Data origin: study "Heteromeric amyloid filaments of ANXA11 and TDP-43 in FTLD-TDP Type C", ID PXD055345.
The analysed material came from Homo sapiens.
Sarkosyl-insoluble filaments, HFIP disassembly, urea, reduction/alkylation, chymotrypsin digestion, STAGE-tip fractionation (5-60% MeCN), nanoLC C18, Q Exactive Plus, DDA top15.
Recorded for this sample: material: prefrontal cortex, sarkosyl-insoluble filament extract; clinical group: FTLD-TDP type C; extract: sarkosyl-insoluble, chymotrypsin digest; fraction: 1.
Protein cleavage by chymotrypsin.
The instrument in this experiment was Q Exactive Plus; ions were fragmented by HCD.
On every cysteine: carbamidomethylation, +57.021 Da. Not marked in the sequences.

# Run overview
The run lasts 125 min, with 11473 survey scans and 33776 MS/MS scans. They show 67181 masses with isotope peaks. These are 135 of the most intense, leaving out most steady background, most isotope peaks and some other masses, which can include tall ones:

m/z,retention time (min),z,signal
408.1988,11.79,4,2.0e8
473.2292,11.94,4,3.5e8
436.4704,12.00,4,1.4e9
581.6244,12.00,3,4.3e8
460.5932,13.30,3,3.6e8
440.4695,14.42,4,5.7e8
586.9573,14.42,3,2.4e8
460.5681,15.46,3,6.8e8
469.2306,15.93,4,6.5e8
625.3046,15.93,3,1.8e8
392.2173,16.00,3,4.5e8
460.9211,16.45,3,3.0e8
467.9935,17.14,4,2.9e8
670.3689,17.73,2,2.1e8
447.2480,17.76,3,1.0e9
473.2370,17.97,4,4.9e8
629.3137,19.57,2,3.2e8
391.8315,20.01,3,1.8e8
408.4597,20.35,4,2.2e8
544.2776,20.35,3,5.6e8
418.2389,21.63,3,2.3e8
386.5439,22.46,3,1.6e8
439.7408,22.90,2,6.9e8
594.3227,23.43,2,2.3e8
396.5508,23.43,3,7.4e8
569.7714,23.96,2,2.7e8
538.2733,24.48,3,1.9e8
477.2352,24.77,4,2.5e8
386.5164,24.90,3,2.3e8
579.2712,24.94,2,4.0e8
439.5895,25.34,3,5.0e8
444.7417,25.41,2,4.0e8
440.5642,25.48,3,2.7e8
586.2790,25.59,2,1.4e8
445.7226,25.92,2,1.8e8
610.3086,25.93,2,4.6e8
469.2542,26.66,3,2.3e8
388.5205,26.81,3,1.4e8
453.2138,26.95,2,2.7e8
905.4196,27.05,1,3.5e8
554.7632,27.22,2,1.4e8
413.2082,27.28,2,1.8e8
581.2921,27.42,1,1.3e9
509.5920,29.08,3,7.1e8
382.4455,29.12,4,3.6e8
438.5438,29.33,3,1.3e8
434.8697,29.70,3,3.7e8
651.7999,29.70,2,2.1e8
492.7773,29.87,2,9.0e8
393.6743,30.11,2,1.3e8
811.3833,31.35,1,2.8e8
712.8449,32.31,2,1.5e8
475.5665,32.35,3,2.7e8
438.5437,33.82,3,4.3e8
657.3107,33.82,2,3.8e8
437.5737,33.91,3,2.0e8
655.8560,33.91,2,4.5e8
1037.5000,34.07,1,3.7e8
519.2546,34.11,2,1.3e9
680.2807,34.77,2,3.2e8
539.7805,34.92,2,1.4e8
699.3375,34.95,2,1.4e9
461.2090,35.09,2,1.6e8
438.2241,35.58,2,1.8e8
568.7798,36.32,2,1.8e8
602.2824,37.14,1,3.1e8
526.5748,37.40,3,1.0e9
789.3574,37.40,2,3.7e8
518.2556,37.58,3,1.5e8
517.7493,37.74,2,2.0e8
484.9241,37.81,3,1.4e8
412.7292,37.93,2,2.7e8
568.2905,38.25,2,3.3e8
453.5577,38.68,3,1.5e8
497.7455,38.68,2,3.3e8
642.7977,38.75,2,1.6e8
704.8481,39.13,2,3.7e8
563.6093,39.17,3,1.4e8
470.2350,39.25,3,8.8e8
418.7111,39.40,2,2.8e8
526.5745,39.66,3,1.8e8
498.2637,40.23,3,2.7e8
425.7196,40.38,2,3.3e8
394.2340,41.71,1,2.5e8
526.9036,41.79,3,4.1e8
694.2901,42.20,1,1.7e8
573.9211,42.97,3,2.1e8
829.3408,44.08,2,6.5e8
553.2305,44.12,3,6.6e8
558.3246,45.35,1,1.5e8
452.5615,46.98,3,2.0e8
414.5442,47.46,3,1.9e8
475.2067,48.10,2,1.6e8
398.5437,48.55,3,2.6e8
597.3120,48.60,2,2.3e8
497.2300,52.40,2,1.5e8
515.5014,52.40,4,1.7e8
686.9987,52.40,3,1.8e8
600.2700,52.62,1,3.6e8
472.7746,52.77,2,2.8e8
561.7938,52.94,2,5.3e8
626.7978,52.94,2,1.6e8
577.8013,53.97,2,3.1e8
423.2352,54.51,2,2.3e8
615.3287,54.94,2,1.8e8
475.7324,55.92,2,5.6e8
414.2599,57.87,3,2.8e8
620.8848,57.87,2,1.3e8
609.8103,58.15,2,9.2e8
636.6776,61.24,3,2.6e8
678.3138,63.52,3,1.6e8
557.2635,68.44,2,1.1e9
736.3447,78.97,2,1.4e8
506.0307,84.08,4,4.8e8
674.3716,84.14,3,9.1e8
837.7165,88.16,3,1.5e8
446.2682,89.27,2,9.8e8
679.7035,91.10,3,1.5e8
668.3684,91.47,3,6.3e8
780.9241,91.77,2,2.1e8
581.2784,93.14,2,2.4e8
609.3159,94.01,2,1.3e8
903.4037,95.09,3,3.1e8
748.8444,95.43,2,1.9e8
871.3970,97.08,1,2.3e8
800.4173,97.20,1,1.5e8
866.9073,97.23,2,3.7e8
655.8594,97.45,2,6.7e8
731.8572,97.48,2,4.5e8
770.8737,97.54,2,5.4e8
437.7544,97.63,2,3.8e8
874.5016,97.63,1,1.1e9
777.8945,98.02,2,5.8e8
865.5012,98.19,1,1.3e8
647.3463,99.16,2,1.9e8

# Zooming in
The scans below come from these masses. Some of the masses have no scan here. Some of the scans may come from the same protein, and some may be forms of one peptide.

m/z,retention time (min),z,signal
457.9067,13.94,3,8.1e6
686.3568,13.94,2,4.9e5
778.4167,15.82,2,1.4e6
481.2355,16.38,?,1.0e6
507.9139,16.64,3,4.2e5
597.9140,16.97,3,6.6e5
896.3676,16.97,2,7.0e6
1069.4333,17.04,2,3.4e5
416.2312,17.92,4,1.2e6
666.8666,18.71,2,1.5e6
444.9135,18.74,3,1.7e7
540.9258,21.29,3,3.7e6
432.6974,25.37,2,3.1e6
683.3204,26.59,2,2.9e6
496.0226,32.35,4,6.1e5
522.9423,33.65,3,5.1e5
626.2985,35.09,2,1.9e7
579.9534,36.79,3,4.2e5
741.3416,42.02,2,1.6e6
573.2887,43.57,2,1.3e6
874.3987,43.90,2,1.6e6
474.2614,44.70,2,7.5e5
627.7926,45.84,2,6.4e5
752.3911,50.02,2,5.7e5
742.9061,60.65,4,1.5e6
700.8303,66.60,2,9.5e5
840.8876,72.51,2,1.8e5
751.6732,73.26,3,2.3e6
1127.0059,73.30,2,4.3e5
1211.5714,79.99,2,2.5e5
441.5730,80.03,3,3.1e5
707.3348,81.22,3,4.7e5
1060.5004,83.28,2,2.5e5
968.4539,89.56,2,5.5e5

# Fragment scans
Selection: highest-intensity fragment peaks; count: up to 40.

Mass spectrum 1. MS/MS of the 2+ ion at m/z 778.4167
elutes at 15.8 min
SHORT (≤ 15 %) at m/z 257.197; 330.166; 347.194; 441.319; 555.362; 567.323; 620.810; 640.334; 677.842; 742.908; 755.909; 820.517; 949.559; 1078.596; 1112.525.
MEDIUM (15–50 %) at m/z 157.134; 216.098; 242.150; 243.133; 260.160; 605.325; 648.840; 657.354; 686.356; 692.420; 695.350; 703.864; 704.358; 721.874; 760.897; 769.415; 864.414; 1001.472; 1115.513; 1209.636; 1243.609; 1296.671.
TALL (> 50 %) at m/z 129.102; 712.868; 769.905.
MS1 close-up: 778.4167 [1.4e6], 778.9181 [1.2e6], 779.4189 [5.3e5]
Peak assignments:
260.16: y2 +QL
347.19: y3 +S
864.41: y7
1001.47: y8 +H
1115.51: y9 +N
1243.61: y10 +K
686.36: y11²⁺ +K
441.32: b4
555.36: b5 +N
692.42: b6 +H
820.52: b7 +K
949.56: b8 +E
1078.60: b9 +E
1209.64: b10 +M
605.33: b10²⁺
1296.67: b11 +S
648.84: b11²⁺
712.87: b12²⁺ +Q
242.15: y2-H2O
243.13: y2-NH3
330.17: y3-NH3
677.84: y11-NH3²⁺
703.86: b12-H2O²⁺
704.36: b12-NH3²⁺
157.13: a2
769.42: prec-H2O²⁺
769.91: prec-NH3²⁺
216.10: SQ internal
257.20: KK internal
ID: ALKKNHKEEMSQL
Probability correct: 0.99

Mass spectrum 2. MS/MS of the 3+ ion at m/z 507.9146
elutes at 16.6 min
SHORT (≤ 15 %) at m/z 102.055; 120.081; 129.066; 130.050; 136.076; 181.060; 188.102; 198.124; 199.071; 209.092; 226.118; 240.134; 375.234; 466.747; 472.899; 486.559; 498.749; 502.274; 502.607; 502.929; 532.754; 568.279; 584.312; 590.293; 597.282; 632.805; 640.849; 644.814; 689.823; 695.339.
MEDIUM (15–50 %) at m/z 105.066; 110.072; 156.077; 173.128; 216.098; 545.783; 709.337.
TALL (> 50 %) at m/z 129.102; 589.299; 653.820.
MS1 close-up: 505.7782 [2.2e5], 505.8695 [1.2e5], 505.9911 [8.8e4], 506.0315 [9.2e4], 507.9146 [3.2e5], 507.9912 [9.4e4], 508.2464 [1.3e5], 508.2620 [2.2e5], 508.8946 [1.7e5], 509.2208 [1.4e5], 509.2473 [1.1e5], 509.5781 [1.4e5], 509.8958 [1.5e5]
Peak assignments:
375.23: y3 +RSL
466.75: y9²⁺
545.78: y11²⁺ +SA
589.30: y12²⁺ +S
653.82: y13²⁺ +E
216.10: b2 +SQ
644.81: y13-H2O²⁺
709.34: y14-NH3²⁺
199.07: b2-NH3
188.10: a2
129.07: AG internal
102.06: imm(E)
ID: SQESSAGTGRADRSL
Probability correct: 0.90

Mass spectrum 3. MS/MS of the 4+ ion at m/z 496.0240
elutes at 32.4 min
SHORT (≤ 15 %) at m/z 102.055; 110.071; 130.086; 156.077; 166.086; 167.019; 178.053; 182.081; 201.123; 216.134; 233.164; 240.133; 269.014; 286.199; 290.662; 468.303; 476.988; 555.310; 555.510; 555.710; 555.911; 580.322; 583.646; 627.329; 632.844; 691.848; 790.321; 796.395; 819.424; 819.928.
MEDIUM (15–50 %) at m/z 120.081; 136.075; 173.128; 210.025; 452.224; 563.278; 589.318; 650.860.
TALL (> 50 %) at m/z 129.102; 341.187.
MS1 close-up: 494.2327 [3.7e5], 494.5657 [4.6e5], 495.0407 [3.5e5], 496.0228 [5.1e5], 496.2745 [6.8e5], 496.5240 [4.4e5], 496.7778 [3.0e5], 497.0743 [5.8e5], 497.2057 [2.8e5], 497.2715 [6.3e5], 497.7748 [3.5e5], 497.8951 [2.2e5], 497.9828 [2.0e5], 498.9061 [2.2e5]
Peak assignments:
182.08: y1 +Y
452.22: y3 +NR
580.32: y4 +K
290.66: y4²⁺
341.19: y5²⁺ +T
796.40: y6 +D
563.28: y9²⁺ +SLE
627.33: y10²⁺ +K
691.85: y11²⁺ +E
819.42: y14²⁺ +AAL
589.32: y15³⁺ +K
216.13: b2 +SK
650.86: b12²⁺
102.06: imm(E)
136.08: imm(Y)
819.93: y14²⁺ isotope
ID: SKKAALEKSLEDTKNRY
Probability correct: 0.99

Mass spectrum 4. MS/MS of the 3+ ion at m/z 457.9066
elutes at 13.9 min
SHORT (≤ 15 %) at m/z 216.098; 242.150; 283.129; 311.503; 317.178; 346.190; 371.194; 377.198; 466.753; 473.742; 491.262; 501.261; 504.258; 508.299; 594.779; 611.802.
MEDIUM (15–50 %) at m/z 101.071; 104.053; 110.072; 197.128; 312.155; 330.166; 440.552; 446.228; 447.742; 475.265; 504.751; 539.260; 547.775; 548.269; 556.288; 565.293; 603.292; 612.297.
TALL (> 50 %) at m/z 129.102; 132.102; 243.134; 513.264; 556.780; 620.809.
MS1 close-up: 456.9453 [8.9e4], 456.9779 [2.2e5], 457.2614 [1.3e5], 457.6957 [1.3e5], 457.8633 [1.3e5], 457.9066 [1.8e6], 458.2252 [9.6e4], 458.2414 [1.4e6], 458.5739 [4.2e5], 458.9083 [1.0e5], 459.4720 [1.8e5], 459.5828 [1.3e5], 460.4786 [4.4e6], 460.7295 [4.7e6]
Against scan 1, this peptide measures about 184.12 Da lighter. Shifted by that mass, divided by the ion's charge: scan 1's b6 to 508.30 (b4 here), b10²⁺ to 513.26 (b8²⁺ here), b11²⁺ to 556.78 (b9²⁺ here), b12²⁺ to 620.81 (b10²⁺ here).
Peak assignments:
132.10: y1 +L
129.10: b2²⁺ +KK
508.30: b4 +NH
447.74: b7²⁺ +KEE
513.26: b8²⁺ +M
556.78: b9²⁺ +S
620.81: b10²⁺ +Q
242.15: y2-H2O
243.13: y2-NH3
330.17: y3-NH3
504.26: b8-H2O²⁺
504.75: b8-NH3²⁺
547.78: b9-H2O²⁺
548.27: b9-NH3²⁺
611.80: b10-H2O²⁺
612.30: b10-NH3²⁺
216.10: SQ internal
101.07: imm(Q)
104.05: imm(M)
110.07: imm(H)
ID: KKNHKEEMSQL
Probability correct: 0.99

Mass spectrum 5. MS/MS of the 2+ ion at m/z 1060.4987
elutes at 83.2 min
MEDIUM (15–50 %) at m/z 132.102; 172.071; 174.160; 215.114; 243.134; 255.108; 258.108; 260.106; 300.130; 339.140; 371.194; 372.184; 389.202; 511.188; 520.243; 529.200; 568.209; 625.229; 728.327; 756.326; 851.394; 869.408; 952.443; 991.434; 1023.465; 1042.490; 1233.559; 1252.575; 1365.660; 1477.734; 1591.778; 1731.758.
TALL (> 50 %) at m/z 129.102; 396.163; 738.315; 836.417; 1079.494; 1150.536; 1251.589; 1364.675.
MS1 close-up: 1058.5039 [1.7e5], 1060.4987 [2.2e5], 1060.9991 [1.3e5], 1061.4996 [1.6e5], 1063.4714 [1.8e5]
Peak assignments:
132.10: y1 +L
389.20: y3 +QE
520.24: y4 +M
836.42: y7 +KST
1079.49: y9 +NE
1150.54: y10 +A
1251.59: y11 +T
1364.68: y12 +L
172.07: b3 +GGG
300.13: b5 +AG
529.20: b8 +GGD
756.33: b11 +GGI
869.41: b12 +L
243.13: y2-H2O
371.19: y3-H2O
1023.47: y22-NH3²⁺
339.14: b6-H2O
396.16: b7-H2O
511.19: b8-H2O
568.21: b9-H2O
625.23: b10-H2O
738.32: b11-H2O
851.39: b12-H2O
952.44: b13-H2O
728.33: a11
258.11: QE internal
260.11: MQ internal
372.18: NEK internal
ID: GGGAGGGDGGILTANEKSTMQEL
Probability correct: 0.99

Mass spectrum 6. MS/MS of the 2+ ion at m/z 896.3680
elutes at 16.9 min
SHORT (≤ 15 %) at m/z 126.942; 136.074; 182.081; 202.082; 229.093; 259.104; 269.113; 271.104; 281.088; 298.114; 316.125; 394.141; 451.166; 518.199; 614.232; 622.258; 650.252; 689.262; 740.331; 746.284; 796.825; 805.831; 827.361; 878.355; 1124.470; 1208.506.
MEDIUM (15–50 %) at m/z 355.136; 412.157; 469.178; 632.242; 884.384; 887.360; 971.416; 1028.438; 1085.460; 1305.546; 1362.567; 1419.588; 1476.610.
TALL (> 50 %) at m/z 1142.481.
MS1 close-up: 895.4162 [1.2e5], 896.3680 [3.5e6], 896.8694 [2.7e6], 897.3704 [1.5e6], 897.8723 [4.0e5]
Peak assignments:
182.08: y1 +Y
269.11: y2 +S
740.33: y8
827.36: y9 +S
884.38: y10 +G
971.42: y11 +S
1028.44: y12 +G
1085.46: y13 +G
1142.48: y14 +G
1305.55: y15 +Y
1362.57: y16 +G
1419.59: y17 +G
1476.61: y18 +G
229.09: b4
316.13: b5 +S
650.25: b9
1208.51: b16
805.83: b22²⁺
1124.47: y14-H2O
298.11: b5-H2O
355.14: b6-H2O
412.16: b7-H2O
469.18: b8-H2O
632.24: b9-H2O
689.26: b10-H2O
746.28: b11-H2O
796.83: b22-H2O²⁺
622.26: a9
887.36: prec-H2O²⁺
202.08: GGS internal
259.10: GGGS internal
136.07: imm(Y)
ID: GGGGSGGGYGGGSGSRGGSGGSY
Probability correct: 0.99

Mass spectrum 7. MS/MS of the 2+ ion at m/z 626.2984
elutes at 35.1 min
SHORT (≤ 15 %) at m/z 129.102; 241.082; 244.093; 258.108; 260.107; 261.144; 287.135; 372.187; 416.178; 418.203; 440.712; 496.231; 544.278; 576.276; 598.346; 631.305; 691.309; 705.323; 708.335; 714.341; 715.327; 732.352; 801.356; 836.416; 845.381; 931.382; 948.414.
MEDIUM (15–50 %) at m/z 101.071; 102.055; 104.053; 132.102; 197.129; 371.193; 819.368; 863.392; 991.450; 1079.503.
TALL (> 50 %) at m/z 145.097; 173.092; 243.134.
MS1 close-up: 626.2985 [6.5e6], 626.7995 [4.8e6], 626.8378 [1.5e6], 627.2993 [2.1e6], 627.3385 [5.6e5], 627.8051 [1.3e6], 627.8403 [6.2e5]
Compared with scan 5, the neutral mass is about 868.40 Da lighter. The peaks in common include scan 5's y1, y7 and y9.
Peak assignments:
132.10: y1 +L
261.14: y2 +E
836.42: y7
1079.50: y9 +NE
173.09: b2 +TA
287.14: b3 +N
416.18: b4 +E
544.28: b5 +K
631.31: b6 +S
732.35: b7 +T
863.39: b8 +M
991.45: b9 +Q
496.23: b9²⁺
243.13: y2-H2O
371.19: y3-H2O
714.34: b7-H2O
715.33: b7-NH3
845.38: b8-H2O
145.10: a2
244.09: NE internal
258.11: QE internal
260.11: MQ internal
372.19: NEK internal
101.07: imm(Q)
102.06: imm(E)
104.05: imm(M)
ID: TANEKSTMQEL
Probability correct: 0.99

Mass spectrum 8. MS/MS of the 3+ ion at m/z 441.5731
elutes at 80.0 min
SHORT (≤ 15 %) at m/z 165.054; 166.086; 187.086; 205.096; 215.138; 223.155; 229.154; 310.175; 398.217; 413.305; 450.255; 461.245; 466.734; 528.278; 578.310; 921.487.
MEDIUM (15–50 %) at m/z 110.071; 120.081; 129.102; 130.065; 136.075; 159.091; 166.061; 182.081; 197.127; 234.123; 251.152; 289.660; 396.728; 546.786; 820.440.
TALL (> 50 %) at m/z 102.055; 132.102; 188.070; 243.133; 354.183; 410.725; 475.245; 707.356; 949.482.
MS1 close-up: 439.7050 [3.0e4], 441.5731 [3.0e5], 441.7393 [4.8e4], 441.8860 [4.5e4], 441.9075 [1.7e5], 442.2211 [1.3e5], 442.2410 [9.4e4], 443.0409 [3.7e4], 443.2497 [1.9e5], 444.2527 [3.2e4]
Peak assignments:
132.10: y1 +L
450.26: b4
578.31: b5 +Q
289.66: b5²⁺
707.36: b6 +E
354.18: b6²⁺
820.44: b7 +L
410.73: b7²⁺
949.48: b8 +E
475.25: b8²⁺
243.13: y2-H2O
466.73: b8-NH3²⁺
921.49: a8
102.06: imm(E)
110.07: imm(H)
ID: RHGVQELEIEL
Probability correct: 0.99

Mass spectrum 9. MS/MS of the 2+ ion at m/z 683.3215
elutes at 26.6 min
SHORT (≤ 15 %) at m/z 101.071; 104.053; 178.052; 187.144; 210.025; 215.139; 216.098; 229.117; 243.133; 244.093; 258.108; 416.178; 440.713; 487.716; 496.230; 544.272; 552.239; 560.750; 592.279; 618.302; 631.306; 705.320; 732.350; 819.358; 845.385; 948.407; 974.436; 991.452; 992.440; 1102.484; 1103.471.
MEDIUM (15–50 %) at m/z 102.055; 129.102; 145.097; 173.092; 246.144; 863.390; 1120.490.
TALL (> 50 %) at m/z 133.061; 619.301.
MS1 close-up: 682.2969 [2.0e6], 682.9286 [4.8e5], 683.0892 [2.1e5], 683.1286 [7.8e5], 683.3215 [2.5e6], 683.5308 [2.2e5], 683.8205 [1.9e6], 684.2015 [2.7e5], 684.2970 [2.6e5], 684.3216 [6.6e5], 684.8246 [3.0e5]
Compared with scan 7, the neutral mass is about 114.05 Da heavier. Shared peaks include that scan's b2, b4, b5, b6, b7, b8, b9 and b9²⁺. Shifted by that mass: scan 7's y1 to 246.14 (y2 here).
Peak assignments:
133.06: y1 +N
246.14: y2 +L
173.09: b2 +TA
416.18: b4 +NE
544.27: b5 +K
631.31: b6 +S
732.35: b7 +T
863.39: b8 +M
991.45: b9 +Q
496.23: b9²⁺
1120.49: b10 +E
560.75: b10²⁺
229.12: y2-NH3
845.39: b8-H2O
974.44: b9-NH3
487.72: b9-NH3²⁺
1102.48: b10-H2O
1103.47: b10-NH3
552.24: b10-NH3²⁺
145.10: a2
215.14: EL-CO internal
216.10: NE-CO internal
243.13: EL internal
244.09: NE internal
258.11: QE internal
101.07: imm(Q)
102.06: imm(E)
104.05: imm(M)
ID: TANEKSTMQELN
Probability correct: 0.99

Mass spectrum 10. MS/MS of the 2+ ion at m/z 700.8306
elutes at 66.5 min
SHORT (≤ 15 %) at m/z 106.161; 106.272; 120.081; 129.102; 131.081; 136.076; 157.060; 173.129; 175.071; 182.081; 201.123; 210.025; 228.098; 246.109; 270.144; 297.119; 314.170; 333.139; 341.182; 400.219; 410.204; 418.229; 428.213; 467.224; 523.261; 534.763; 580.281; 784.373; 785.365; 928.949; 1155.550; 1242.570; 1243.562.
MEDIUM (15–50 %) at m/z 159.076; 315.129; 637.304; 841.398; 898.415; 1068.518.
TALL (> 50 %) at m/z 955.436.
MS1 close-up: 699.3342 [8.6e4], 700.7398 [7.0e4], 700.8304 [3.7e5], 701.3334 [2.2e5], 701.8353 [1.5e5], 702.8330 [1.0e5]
Peak assignments:
523.26: y5
580.28: y6 +G
637.30: y7 +G
784.37: y8 +F
841.40: y9 +G
898.42: y10 +G
955.44: y11 +G
1068.52: y12 +L
534.76: y12²⁺
1155.55: y13 +S
159.08: b2 +SA
246.11: b3 +S
333.14: b4 +S
228.10: b3-H2O
315.13: b4-H2O
428.21: b5-H2O
131.08: a2
157.06: SS-H2O internal
173.13: SL-CO internal
175.07: SS internal
201.12: SL internal
120.08: imm(F)
ID: SASSLGGGFGGGSRGF
Probability correct: 0.99

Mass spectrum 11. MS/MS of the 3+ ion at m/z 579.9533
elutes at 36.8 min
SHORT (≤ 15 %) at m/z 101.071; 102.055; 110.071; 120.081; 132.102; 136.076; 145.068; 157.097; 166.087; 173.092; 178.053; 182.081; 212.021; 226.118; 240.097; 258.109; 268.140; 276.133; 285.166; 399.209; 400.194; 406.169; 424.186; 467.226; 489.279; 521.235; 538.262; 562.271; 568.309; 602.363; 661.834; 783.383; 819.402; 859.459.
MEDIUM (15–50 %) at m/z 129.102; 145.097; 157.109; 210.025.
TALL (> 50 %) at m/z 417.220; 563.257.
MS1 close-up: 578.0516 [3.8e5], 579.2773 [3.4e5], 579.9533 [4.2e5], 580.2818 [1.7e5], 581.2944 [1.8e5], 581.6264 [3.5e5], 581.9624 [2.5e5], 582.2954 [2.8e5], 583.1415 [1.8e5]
Peak assignments:
132.10: y1 +L
489.28: y4 +NSR
602.36: y5 +L
859.46: y7 +QE
661.83: y11²⁺
783.38: y13²⁺ +NE
173.09: b2 +TA
145.10: a2
101.07: imm(Q)
102.06: imm(E)
ID: TANEKSTM(ox)QELNSRL
Probability correct: 0.90

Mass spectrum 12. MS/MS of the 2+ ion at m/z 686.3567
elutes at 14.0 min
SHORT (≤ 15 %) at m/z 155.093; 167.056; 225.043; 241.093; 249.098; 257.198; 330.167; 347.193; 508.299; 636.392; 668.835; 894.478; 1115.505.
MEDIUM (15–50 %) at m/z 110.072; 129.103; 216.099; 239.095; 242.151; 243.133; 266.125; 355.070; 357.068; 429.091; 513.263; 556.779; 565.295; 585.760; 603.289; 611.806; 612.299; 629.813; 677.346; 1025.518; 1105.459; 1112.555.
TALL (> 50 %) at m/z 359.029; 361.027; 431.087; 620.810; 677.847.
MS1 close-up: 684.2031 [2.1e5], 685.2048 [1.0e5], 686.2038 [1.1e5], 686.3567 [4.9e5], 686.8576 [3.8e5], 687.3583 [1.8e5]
The same neutral mass as scan 4, at another charge and at about the same time. Recurring here: scan 4's b4, b8²⁺, b9²⁺ and b10²⁺.
Peak assignments:
347.19: y3 +SQL
1115.51: y9
257.20: b2 +KK
508.30: b4 +NH
636.39: b5 +K
894.48: b7 +EE
1025.52: b8 +M
513.26: b8²⁺
1112.56: b9 +S
556.78: b9²⁺
620.81: b10²⁺ +Q
242.15: y2-H2O
243.13: y2-NH3
330.17: y3-NH3
611.81: b10-H2O²⁺
612.30: b10-NH3²⁺
677.35: prec-H2O²⁺
677.85: prec-NH3²⁺
216.10: SQ internal
110.07: imm(H)
ID: KKNHKEEMSQL
Probability correct: 0.99

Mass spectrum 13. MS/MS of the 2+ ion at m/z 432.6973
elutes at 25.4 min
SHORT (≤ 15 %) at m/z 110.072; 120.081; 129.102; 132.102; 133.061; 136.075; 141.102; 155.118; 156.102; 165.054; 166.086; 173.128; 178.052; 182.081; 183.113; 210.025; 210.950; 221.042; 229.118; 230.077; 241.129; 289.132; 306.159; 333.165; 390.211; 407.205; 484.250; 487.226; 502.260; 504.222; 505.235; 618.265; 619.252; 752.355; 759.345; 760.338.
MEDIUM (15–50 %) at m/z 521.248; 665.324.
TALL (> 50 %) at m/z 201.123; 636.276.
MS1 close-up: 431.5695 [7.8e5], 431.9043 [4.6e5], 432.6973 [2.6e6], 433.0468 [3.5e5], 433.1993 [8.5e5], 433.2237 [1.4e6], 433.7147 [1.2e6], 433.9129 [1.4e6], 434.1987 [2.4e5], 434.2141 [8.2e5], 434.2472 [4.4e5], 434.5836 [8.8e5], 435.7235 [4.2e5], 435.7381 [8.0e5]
Peak assignments:
306.16: y2 +RM
407.21: y3 +T
521.25: y4 +N
636.28: y5 +D
229.12: b2 +DI
289.13: y2-NH3
504.22: y4-NH3
618.27: y5-H2O
619.25: y5-NH3
201.12: a2
230.08: DN internal
487.23: DNTR internal
ID: DIDNTRM
Probability correct: 0.99

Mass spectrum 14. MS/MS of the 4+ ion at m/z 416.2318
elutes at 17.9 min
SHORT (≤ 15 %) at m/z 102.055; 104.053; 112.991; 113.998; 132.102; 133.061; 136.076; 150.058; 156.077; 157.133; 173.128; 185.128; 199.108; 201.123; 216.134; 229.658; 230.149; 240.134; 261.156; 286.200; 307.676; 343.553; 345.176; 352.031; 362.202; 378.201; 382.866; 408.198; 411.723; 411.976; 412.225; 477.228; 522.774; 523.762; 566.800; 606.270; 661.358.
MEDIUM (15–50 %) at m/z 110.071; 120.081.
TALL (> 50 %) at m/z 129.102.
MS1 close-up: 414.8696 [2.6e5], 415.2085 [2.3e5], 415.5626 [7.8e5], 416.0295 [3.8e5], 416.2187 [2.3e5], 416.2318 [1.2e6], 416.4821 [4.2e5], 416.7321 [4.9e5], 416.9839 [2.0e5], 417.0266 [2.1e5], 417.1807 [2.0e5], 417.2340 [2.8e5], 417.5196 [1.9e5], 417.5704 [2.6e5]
Against scan 3, this peptide measures about 319.17 Da lighter. Recurring here: scan 3's b2. Shifted by that mass: that scan's y3 to 133.06 (y1 here), y4 to 261.16 (y2 here), y6 to 477.23 (y4 here).
Peak assignments:
133.06: y1 +N
261.16: y2 +K
362.20: y3 +T
477.23: y4 +D
606.27: y5 +E
216.13: b2 +SK
345.18: y3-NH3
199.11: b2-NH3
411.72: prec-H2O⁴⁺
411.98: prec-NH3⁴⁺
102.06: imm(E)
412.23: prec-NH3⁴⁺ isotope
ID: SKKAALEKSLEDTKN
Probability correct: 0.90

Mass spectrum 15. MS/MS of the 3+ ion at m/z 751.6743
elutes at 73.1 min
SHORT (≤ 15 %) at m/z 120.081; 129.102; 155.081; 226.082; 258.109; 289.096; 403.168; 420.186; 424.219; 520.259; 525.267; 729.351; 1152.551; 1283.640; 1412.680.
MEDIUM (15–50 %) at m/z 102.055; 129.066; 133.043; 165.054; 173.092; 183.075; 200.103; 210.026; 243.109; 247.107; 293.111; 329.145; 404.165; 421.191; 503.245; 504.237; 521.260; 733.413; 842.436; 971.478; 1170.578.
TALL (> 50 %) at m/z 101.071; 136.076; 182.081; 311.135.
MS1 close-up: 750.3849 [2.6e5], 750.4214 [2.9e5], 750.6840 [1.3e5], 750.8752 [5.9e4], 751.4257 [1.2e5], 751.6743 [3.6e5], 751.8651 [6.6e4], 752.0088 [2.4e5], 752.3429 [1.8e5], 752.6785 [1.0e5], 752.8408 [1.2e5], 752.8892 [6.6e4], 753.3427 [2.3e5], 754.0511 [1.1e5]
Peak assignments:
182.08: y1 +Y
329.15: b3 +EAQ
521.26: b9²⁺
1170.58: b10 +E
1283.64: b11 +I
1412.68: b12 +E
293.11: y2-H2O
183.08: b2-H2O
311.14: b3-H2O
424.22: b4-H2O
525.27: b5-H2O
1152.55: b10-H2O
102.06: a1
173.09: a2
200.10: AQ internal
243.11: QN internal
258.11: QE internal
289.10: CQ internal
101.07: imm(Q)
133.04: imm(C(cam))
136.08: imm(Y)
ID: EAQITDVRQEIECQNQEY
Probability correct: 0.90

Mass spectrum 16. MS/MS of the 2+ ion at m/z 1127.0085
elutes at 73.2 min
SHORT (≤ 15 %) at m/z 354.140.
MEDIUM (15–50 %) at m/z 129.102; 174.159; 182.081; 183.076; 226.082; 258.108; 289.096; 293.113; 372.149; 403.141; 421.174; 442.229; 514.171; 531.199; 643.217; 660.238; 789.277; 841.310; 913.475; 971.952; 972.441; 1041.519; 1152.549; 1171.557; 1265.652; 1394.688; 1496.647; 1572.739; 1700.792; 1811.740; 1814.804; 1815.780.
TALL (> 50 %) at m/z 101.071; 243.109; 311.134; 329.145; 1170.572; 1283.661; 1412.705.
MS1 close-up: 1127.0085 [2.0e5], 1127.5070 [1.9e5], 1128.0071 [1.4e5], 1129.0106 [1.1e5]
The same neutral mass as scan 15, in a different charge state and at about the same time. The peaks in common include that scan's b3, b10, b11, b12 and y1.
Peak assignments:
182.08: y1 +Y
841.31: y6
1496.65: y11
329.15: b3 +EAQ
442.23: b4 +I
913.48: b8
1041.52: b9 +Q
1170.57: b10 +E
1283.66: b11 +I
1412.71: b12 +E
1572.74: b13 +C
1700.79: b14 +Q
971.95: b16²⁺ +NQ
293.11: y2-H2O
421.17: y3-H2O
183.08: b2-H2O
311.13: b3-H2O
1152.55: b10-H2O
1265.65: b11-H2O
1394.69: b12-H2O
243.11: QN internal
258.11: QE internal
289.10: CQ internal
354.14: NQE-H2O internal
372.15: NQE internal
403.14: CQN internal
531.20: CQNQ internal
101.07: imm(Q)
ID: EAQITDVRQEIECQNQEY
Probability correct: 0.99

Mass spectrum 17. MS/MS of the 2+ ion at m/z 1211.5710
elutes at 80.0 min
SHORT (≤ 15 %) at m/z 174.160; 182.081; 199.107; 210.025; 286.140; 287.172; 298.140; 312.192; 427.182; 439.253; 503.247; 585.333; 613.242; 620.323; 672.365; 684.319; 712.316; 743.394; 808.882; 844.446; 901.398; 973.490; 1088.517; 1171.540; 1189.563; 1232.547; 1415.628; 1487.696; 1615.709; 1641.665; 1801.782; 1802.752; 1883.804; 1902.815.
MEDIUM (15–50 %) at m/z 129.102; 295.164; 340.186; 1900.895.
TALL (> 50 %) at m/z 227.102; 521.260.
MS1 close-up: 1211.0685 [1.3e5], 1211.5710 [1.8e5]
Peak assignments:
182.08: y1 +Y
295.16: y2 +L
521.26: y4 +PE
620.32: y5 +V
1232.55: y11
585.33: b6
672.37: b7 +S
743.39: b8 +A
844.45: b9 +T
973.49: b10 +E
1088.52: b11 +D
1189.56: b12 +T
1615.71: b16
1801.78: b18 +GE
901.40: b18²⁺
1900.90: b19 +V
503.25: y4-H2O
1171.54: b12-H2O
1883.80: b19-NH3
199.11: TP internal
227.10: PE internal
286.14: GEV internal
287.17: TGK internal
298.14: PEA internal
340.19: PEL internal
427.18: PEAE internal
439.25: VPEL internal
613.24: PEAEGE internal
ID: GQTGKISATEDTPEAEGEVPELY with an M+1 precursor
Probability correct: 0.99

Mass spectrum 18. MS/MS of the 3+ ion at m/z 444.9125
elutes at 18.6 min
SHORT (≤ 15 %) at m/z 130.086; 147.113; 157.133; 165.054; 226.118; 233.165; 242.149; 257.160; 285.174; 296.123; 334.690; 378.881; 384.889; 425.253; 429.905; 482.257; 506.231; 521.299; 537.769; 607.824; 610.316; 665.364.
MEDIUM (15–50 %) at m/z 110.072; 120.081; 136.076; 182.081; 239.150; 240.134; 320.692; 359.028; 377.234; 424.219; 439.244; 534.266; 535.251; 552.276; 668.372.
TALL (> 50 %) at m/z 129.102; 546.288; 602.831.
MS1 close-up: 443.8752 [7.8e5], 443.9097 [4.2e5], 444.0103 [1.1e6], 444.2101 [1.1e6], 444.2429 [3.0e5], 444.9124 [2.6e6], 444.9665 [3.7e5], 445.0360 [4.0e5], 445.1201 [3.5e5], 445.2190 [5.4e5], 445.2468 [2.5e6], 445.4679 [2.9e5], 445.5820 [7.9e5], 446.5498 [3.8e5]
Peak assignments:
182.08: y1 +Y
296.12: y2 +N
424.22: y3 +K
552.28: y4 +Q
665.36: y5 +I
668.37: b7
334.69: b7²⁺
534.27: y4-H2O
535.25: y4-NH3
226.12: b2-H2O
240.13: PAA internal
136.08: imm(Y)
ID: DKKGPAAIQKNY
Probability correct: 0.90

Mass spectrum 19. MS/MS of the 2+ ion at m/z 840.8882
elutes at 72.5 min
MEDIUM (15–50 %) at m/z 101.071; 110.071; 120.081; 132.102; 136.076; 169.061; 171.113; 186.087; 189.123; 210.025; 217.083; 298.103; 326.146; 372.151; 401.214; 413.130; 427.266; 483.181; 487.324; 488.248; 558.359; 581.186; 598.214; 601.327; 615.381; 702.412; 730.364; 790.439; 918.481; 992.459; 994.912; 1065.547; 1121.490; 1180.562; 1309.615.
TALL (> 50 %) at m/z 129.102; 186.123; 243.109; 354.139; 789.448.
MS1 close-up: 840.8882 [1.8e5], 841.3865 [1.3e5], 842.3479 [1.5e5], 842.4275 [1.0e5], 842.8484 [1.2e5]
Peak assignments:
132.10: y1 +L
189.12: y2 +G
487.32: y5 +GKI
558.36: y6 +A
615.38: y7 +G
702.41: y8 +S
789.45: y9 +S
918.48: y10 +E
1065.55: y11 +F
1309.62: y13 +ED
372.15: b4
171.11: y2-H2O
169.06: b2-H2O
354.14: b4-H2O
483.18: b5-H2O
598.21: b6-H2O
186.09: GQ internal
186.12: GK internal
217.08: ES internal
243.11: GGQ internal
101.07: imm(Q)
120.08: imm(F)
ID: EGGQEDFESSGAGKIGL
Probability correct: 0.99

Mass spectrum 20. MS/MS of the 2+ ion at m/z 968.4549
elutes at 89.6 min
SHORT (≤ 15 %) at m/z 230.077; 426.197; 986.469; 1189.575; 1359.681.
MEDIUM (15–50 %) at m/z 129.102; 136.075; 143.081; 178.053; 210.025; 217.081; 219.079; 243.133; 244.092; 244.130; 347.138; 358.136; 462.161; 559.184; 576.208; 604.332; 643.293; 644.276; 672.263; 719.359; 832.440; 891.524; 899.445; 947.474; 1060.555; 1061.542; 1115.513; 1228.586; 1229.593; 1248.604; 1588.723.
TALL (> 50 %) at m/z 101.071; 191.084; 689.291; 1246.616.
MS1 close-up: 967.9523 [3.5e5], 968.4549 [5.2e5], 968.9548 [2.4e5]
Peak assignments:
604.33: y5
719.36: y6 +D
832.44: y7 +L
947.47: y8 +D
1060.56: y9 +L
1189.58: y10 +E
1246.62: y11 +G
1359.68: y12 +I
219.08: b2 +SM
347.14: b3 +Q
462.16: b4 +D
576.21: b5 +N
689.29: b6 +I
243.13: y2-H2O
1228.59: y11-H2O
1229.59: y11-NH3
559.18: b5-NH3
672.26: b6-NH3
191.08: a2
217.08: SE internal
230.08: DN internal
244.09: QD internal
244.13: DK internal
358.14: QDN internal
101.07: imm(Q)
ID: SMQDNIGELDLDKQSEL with an M+1 precursor
Probability correct: 0.99

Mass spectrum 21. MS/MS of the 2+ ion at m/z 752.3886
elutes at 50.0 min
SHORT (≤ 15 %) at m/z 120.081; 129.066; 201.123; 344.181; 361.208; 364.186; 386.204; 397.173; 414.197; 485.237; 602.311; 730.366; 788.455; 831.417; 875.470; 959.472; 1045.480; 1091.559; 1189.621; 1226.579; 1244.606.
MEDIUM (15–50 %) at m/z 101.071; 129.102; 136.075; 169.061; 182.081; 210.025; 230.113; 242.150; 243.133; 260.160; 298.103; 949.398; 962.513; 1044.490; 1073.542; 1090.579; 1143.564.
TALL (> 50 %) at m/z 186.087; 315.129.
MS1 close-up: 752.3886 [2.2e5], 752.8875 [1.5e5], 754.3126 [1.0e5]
Peak assignments:
260.16: y2 +QL
361.21: y3 +T
788.46: y7
875.47: y8 +S
962.51: y9 +S
1090.58: y10 +Q
186.09: b2 +GQ
315.13: b3 +E
414.20: b4 +V
1044.49: b10
1143.56: b11 +V
1244.61: b12 +T
242.15: y2-H2O
243.13: y2-NH3
344.18: y3-NH3
1073.54: y10-NH3
169.06: b2-NH3
298.10: b3-NH3
397.17: b4-NH3
386.20: a4
201.12: VT internal
230.11: TQ internal
485.24: QEVQ internal
101.07: imm(Q)
ID: GQEVQSSAKEVTQL
Probability correct: 0.99

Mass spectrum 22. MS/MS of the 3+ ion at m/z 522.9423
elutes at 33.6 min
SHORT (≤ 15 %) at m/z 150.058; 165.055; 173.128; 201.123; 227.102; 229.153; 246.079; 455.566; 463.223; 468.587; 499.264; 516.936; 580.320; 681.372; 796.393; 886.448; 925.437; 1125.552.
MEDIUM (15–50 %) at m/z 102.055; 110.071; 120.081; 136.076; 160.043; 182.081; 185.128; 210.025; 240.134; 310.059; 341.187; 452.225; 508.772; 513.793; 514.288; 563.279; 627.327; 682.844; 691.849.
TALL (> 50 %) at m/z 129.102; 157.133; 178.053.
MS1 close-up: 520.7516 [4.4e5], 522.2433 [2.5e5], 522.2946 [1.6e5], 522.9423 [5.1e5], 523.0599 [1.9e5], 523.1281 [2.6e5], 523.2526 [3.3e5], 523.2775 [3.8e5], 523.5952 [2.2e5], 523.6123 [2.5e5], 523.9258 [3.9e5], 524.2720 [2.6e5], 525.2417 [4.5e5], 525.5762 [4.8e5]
Against scan 3, this peptide measures about 414.26 Da lighter. Shared peaks include that scan's y1, y3, y4, y5²⁺, y6, y9²⁺, y10²⁺ and y11²⁺.
Peak assignments:
182.08: y1 +Y
452.23: y3 +NR
580.32: y4 +K
681.37: y5 +T
341.19: y5²⁺
796.39: y6 +D
925.44: y7 +E
463.22: y7²⁺
1125.55: y9 +SL
563.28: y9²⁺
627.33: y10²⁺ +K
691.85: y11²⁺ +E
499.26: y12³⁺ +L
185.13: b2 +AL
886.45: b8
682.84: y11-H2O²⁺
157.13: a2
516.94: prec-H2O³⁺
173.13: SL-CO internal
201.12: SL internal
102.06: imm(E)
136.08: imm(Y)
ID: ALEKSLEDTKNRY
Probability correct: 0.99

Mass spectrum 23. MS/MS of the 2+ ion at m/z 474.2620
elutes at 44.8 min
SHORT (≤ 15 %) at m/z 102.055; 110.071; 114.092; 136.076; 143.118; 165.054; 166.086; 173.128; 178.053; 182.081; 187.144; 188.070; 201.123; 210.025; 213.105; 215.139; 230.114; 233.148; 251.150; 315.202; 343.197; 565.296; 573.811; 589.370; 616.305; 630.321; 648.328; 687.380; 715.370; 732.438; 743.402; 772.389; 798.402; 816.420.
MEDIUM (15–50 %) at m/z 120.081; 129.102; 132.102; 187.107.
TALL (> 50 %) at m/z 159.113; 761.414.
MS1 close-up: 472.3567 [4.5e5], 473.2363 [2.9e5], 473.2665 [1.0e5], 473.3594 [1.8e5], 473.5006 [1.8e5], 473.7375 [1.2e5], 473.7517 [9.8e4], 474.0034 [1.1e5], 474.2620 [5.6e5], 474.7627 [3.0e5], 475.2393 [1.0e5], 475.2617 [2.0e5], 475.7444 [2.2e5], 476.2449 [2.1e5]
Peak assignments:
132.10: y1 +L
233.15: y2 +T
589.37: y5 +RTV
761.41: y7 +GD
187.11: b2 +SV
616.31: b6
715.37: b7 +V
816.42: b8 +T
114.09: y1-H2O
215.14: y2-H2O
743.40: y7-H2O
798.40: b8-H2O
159.11: a2
687.38: a7
173.13: TV-CO internal
201.12: TV internal
ID: SVGDRTVTL
Probability correct: 0.98

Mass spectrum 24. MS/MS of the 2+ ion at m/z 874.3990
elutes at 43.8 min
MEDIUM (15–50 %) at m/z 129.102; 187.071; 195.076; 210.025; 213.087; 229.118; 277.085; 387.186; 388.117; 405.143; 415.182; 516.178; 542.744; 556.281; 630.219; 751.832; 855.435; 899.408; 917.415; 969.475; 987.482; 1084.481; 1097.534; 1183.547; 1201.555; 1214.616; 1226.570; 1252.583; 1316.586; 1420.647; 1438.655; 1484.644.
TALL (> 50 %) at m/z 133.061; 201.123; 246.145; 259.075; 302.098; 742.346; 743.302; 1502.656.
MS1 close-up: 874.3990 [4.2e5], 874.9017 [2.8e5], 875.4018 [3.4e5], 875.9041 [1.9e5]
Peak assignments:
133.06: y1 +N
246.15: y2 +I
987.48: y9
1214.62: y11 +NL
277.09: b2 +EM(ox)
917.42: b7
1201.56: b10 +QGV
1316.59: b11 +D
1502.66: b13 +AD
751.83: b13²⁺
229.12: y2-NH3
415.18: y4-NH3
969.48: y9-H2O
213.09: b2-CH4SO
259.08: b2-H2O
388.12: b3-H2O
516.18: b4-H2O
630.22: b5-H2O
743.30: b6-H2O
899.41: b7-H2O
1084.48: b9-H2O
542.74: b9-H2O²⁺
1183.55: b10-H2O
1438.66: b13-CH4SO
1484.64: b13-H2O
187.07: DA internal
302.10: DAD internal
405.14: M(ox)EQ internal
ID: EM(ox)EQNLRQGVDADIN
Probability correct: 0.99

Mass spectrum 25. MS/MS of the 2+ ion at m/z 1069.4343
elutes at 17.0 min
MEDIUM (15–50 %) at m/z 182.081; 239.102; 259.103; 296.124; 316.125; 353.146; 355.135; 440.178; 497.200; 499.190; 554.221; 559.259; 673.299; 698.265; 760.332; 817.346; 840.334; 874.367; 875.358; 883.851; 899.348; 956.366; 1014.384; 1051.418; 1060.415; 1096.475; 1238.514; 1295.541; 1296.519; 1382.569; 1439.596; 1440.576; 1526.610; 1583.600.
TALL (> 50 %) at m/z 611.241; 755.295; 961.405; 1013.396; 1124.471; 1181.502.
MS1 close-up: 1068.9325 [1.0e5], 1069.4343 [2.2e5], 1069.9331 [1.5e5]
Peak assignments:
182.08: y1 +Y
239.10: y2 +G
296.12: y3 +G
353.15: y4 +G
440.18: y5 +S
497.20: y6 +G
554.22: y7 +G
611.24: y8 +G
698.27: y9 +S
755.30: y10 +G
899.35: y12 +GS
956.37: y13 +G
1013.40: y14 +G
259.10: b4
316.13: b5 +G
559.26: b7 +SR
673.30: b9 +GG
760.33: b10 +S
817.35: b11 +G
874.37: b12 +G
961.41: b13 +S
1124.47: b14 +Y
1181.50: b15 +G
1238.51: b16 +G
1295.54: b17 +G
1382.57: b18 +S
1439.60: b19 +G
1526.61: b20 +S
840.33: b23-H2O²⁺
883.85: b24-H2O²⁺
1096.48: a14
1060.42: prec-NH3²⁺
ID: GGGSGSRGGSGGSYGGGSGSGGGSGGGY with an M+1 precursor
Probability correct: 0.99

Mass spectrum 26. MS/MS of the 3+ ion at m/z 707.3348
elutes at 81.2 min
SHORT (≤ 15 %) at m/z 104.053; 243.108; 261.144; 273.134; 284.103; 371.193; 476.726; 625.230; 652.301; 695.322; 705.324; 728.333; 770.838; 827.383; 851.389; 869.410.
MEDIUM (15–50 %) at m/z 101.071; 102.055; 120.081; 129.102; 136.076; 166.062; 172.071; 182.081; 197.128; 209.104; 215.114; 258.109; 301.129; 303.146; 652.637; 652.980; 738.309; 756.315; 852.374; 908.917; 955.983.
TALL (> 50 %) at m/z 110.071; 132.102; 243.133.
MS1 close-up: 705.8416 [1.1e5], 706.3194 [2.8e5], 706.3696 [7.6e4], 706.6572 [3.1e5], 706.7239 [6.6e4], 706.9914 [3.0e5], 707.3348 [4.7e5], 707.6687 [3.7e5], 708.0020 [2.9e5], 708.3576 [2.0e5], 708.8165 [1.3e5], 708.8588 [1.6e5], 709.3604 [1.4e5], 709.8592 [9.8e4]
Same neutral mass as scan 5, in a different charge state, but 2 min earlier. Shared peaks include that scan's b3, b12 and y1.
Peak assignments:
132.10: y1 +L
261.14: y2 +E
172.07: b3 +GGG
243.11: b4 +A
869.41: b12
243.13: y2-H2O
371.19: y3-H2O
625.23: b10-H2O
738.31: b11-H2O
215.11: a4
101.07: imm(Q)
102.06: imm(E)
104.05: imm(M)
ID: GGGAGGGDGGILTANEKSTMQEL
Probability correct: 0.90

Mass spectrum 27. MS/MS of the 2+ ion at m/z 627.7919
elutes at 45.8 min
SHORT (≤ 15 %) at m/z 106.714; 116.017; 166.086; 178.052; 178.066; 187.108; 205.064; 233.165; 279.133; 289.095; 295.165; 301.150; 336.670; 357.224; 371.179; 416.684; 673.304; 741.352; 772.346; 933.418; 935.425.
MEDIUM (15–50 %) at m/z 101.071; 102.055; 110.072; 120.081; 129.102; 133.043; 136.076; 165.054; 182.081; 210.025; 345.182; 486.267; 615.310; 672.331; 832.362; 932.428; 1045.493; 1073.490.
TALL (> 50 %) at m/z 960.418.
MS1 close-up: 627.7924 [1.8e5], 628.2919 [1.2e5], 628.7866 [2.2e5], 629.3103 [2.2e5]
Peak assignments:
182.08: y1 +Y
295.17: y2 +I
357.22: b3 +RSL
486.27: b4 +E
615.31: b5 +E
672.33: b6 +G
336.67: b6²⁺
832.36: b7 +C
416.68: b7²⁺
960.42: b8 +Q
932.43: a8
289.10: CQ internal
101.07: imm(Q)
102.06: imm(E)
133.04: imm(C(cam))
136.08: imm(Y)
ID: RSLEEGCQIY
Probability correct: 0.99

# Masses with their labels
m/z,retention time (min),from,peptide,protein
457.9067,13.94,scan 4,KKNHKEEMSQL,"KRT9 (or a close relative), a contaminant"
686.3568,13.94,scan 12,KKNHKEEMSQL,"KRT9 (or a close relative), a contaminant"
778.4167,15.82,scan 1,ALKKNHKEEMSQL,"KRT9 (or a close relative), a contaminant"
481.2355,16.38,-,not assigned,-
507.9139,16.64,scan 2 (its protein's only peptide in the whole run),SQESSAGTGRADRSL,PWWP3A (rests on one peptide)
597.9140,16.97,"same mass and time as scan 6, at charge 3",GGGGSGGGYGGGSGSRGGSGGSY,"KRT9 (or a close relative), a contaminant"
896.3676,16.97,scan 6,GGGGSGGGYGGGSGSRGGSGGSY,"KRT9 (or a close relative), a contaminant"
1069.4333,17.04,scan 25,GGGSGSRGGSGGSYGGGSGSGGGSGGGY with an M+1 precursor,"KRT9 (or a close relative), a contaminant"
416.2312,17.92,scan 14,SKKAALEKSLEDTKN,"KRT9 (or a close relative), a contaminant"
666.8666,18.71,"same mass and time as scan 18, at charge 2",DKKGPAAIQKNY,"KRT9 (or a close relative), a contaminant"
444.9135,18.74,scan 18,DKKGPAAIQKNY,"KRT9 (or a close relative), a contaminant"
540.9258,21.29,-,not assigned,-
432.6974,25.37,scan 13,DIDNTRM,"KRT9 (or a close relative), a contaminant"
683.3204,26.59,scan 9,TANEKSTMQELN,"KRT9 (or a close relative), a contaminant"
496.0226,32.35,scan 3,SKKAALEKSLEDTKNRY,"KRT9 (or a close relative), a contaminant"
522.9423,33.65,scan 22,ALEKSLEDTKNRY,"KRT9 (or a close relative), a contaminant"
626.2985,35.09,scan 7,TANEKSTMQEL,"KRT9 (or a close relative), a contaminant"
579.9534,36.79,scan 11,TANEKSTM(ox)QELNSRL,"KRT9 (or a close relative), a contaminant"
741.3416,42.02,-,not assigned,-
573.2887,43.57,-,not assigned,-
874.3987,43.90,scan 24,EM(ox)EQNLRQGVDADIN,"KRT9 (or a close relative), a contaminant"
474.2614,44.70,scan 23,SVGDRTVTL,RAB24
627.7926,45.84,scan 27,RSLEEGCQIY,RAB24
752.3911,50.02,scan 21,GQEVQSSAKEVTQL,"KRT9 (or a close relative), a contaminant"
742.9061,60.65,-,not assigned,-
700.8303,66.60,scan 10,SASSLGGGFGGGSRGF,"KRT9 (or a close relative), a contaminant"
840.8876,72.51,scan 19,EGGQEDFESSGAGKIGL,"KRT9 (or a close relative), a contaminant"
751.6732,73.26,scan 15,EAQITDVRQEIECQNQEY,"KRT9 (or a close relative), a contaminant"
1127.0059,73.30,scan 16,EAQITDVRQEIECQNQEY,"KRT9 (or a close relative), a contaminant"
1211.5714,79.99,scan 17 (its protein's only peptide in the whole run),GQTGKISATEDTPEAEGEVPELY with an M+1 precursor,KIFBP (rests on one peptide)
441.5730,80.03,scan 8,RHGVQELEIEL,"KRT9 (or a close relative), a contaminant"
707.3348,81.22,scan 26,GGGAGGGDGGILTANEKSTMQEL,"KRT9 (or a close relative), a contaminant"
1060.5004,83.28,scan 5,GGGAGGGDGGILTANEKSTMQEL,"KRT9 (or a close relative), a contaminant"
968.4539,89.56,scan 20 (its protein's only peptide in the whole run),SMQDNIGELDLDKQSEL with an M+1 precursor,KIFBP (rests on one peptide)

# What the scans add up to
- Scans 1, 3, 4, 5, 6, 7, 8, 9, 10, 11, 12, 13, 14, 15, 16, 18, 19, 21, 22, 24, 25 and 26: 19 peptides of Keratin, type I cytoskeletal 9 (KRT9, P35527), a common contaminant. These scans cover residues 82-97, 138-164, 190-201, 228-234, 244-258, 287-299, 360-384, 389-405, 420-437, 459-475 and 498-534 of its 623 residues.
- Scans 17 and 20: 2 peptides of KIF-binding protein (KIFBP, Q96EK5). These scans cover residues 281-303 and 328-344 of its 621 residues.
- Scans 23 and 27: 2 peptides of Ras-related protein Rab-24 (RAB24, Q969Q5). These scans cover residues 51-59 and 107-116 of its 203 residues.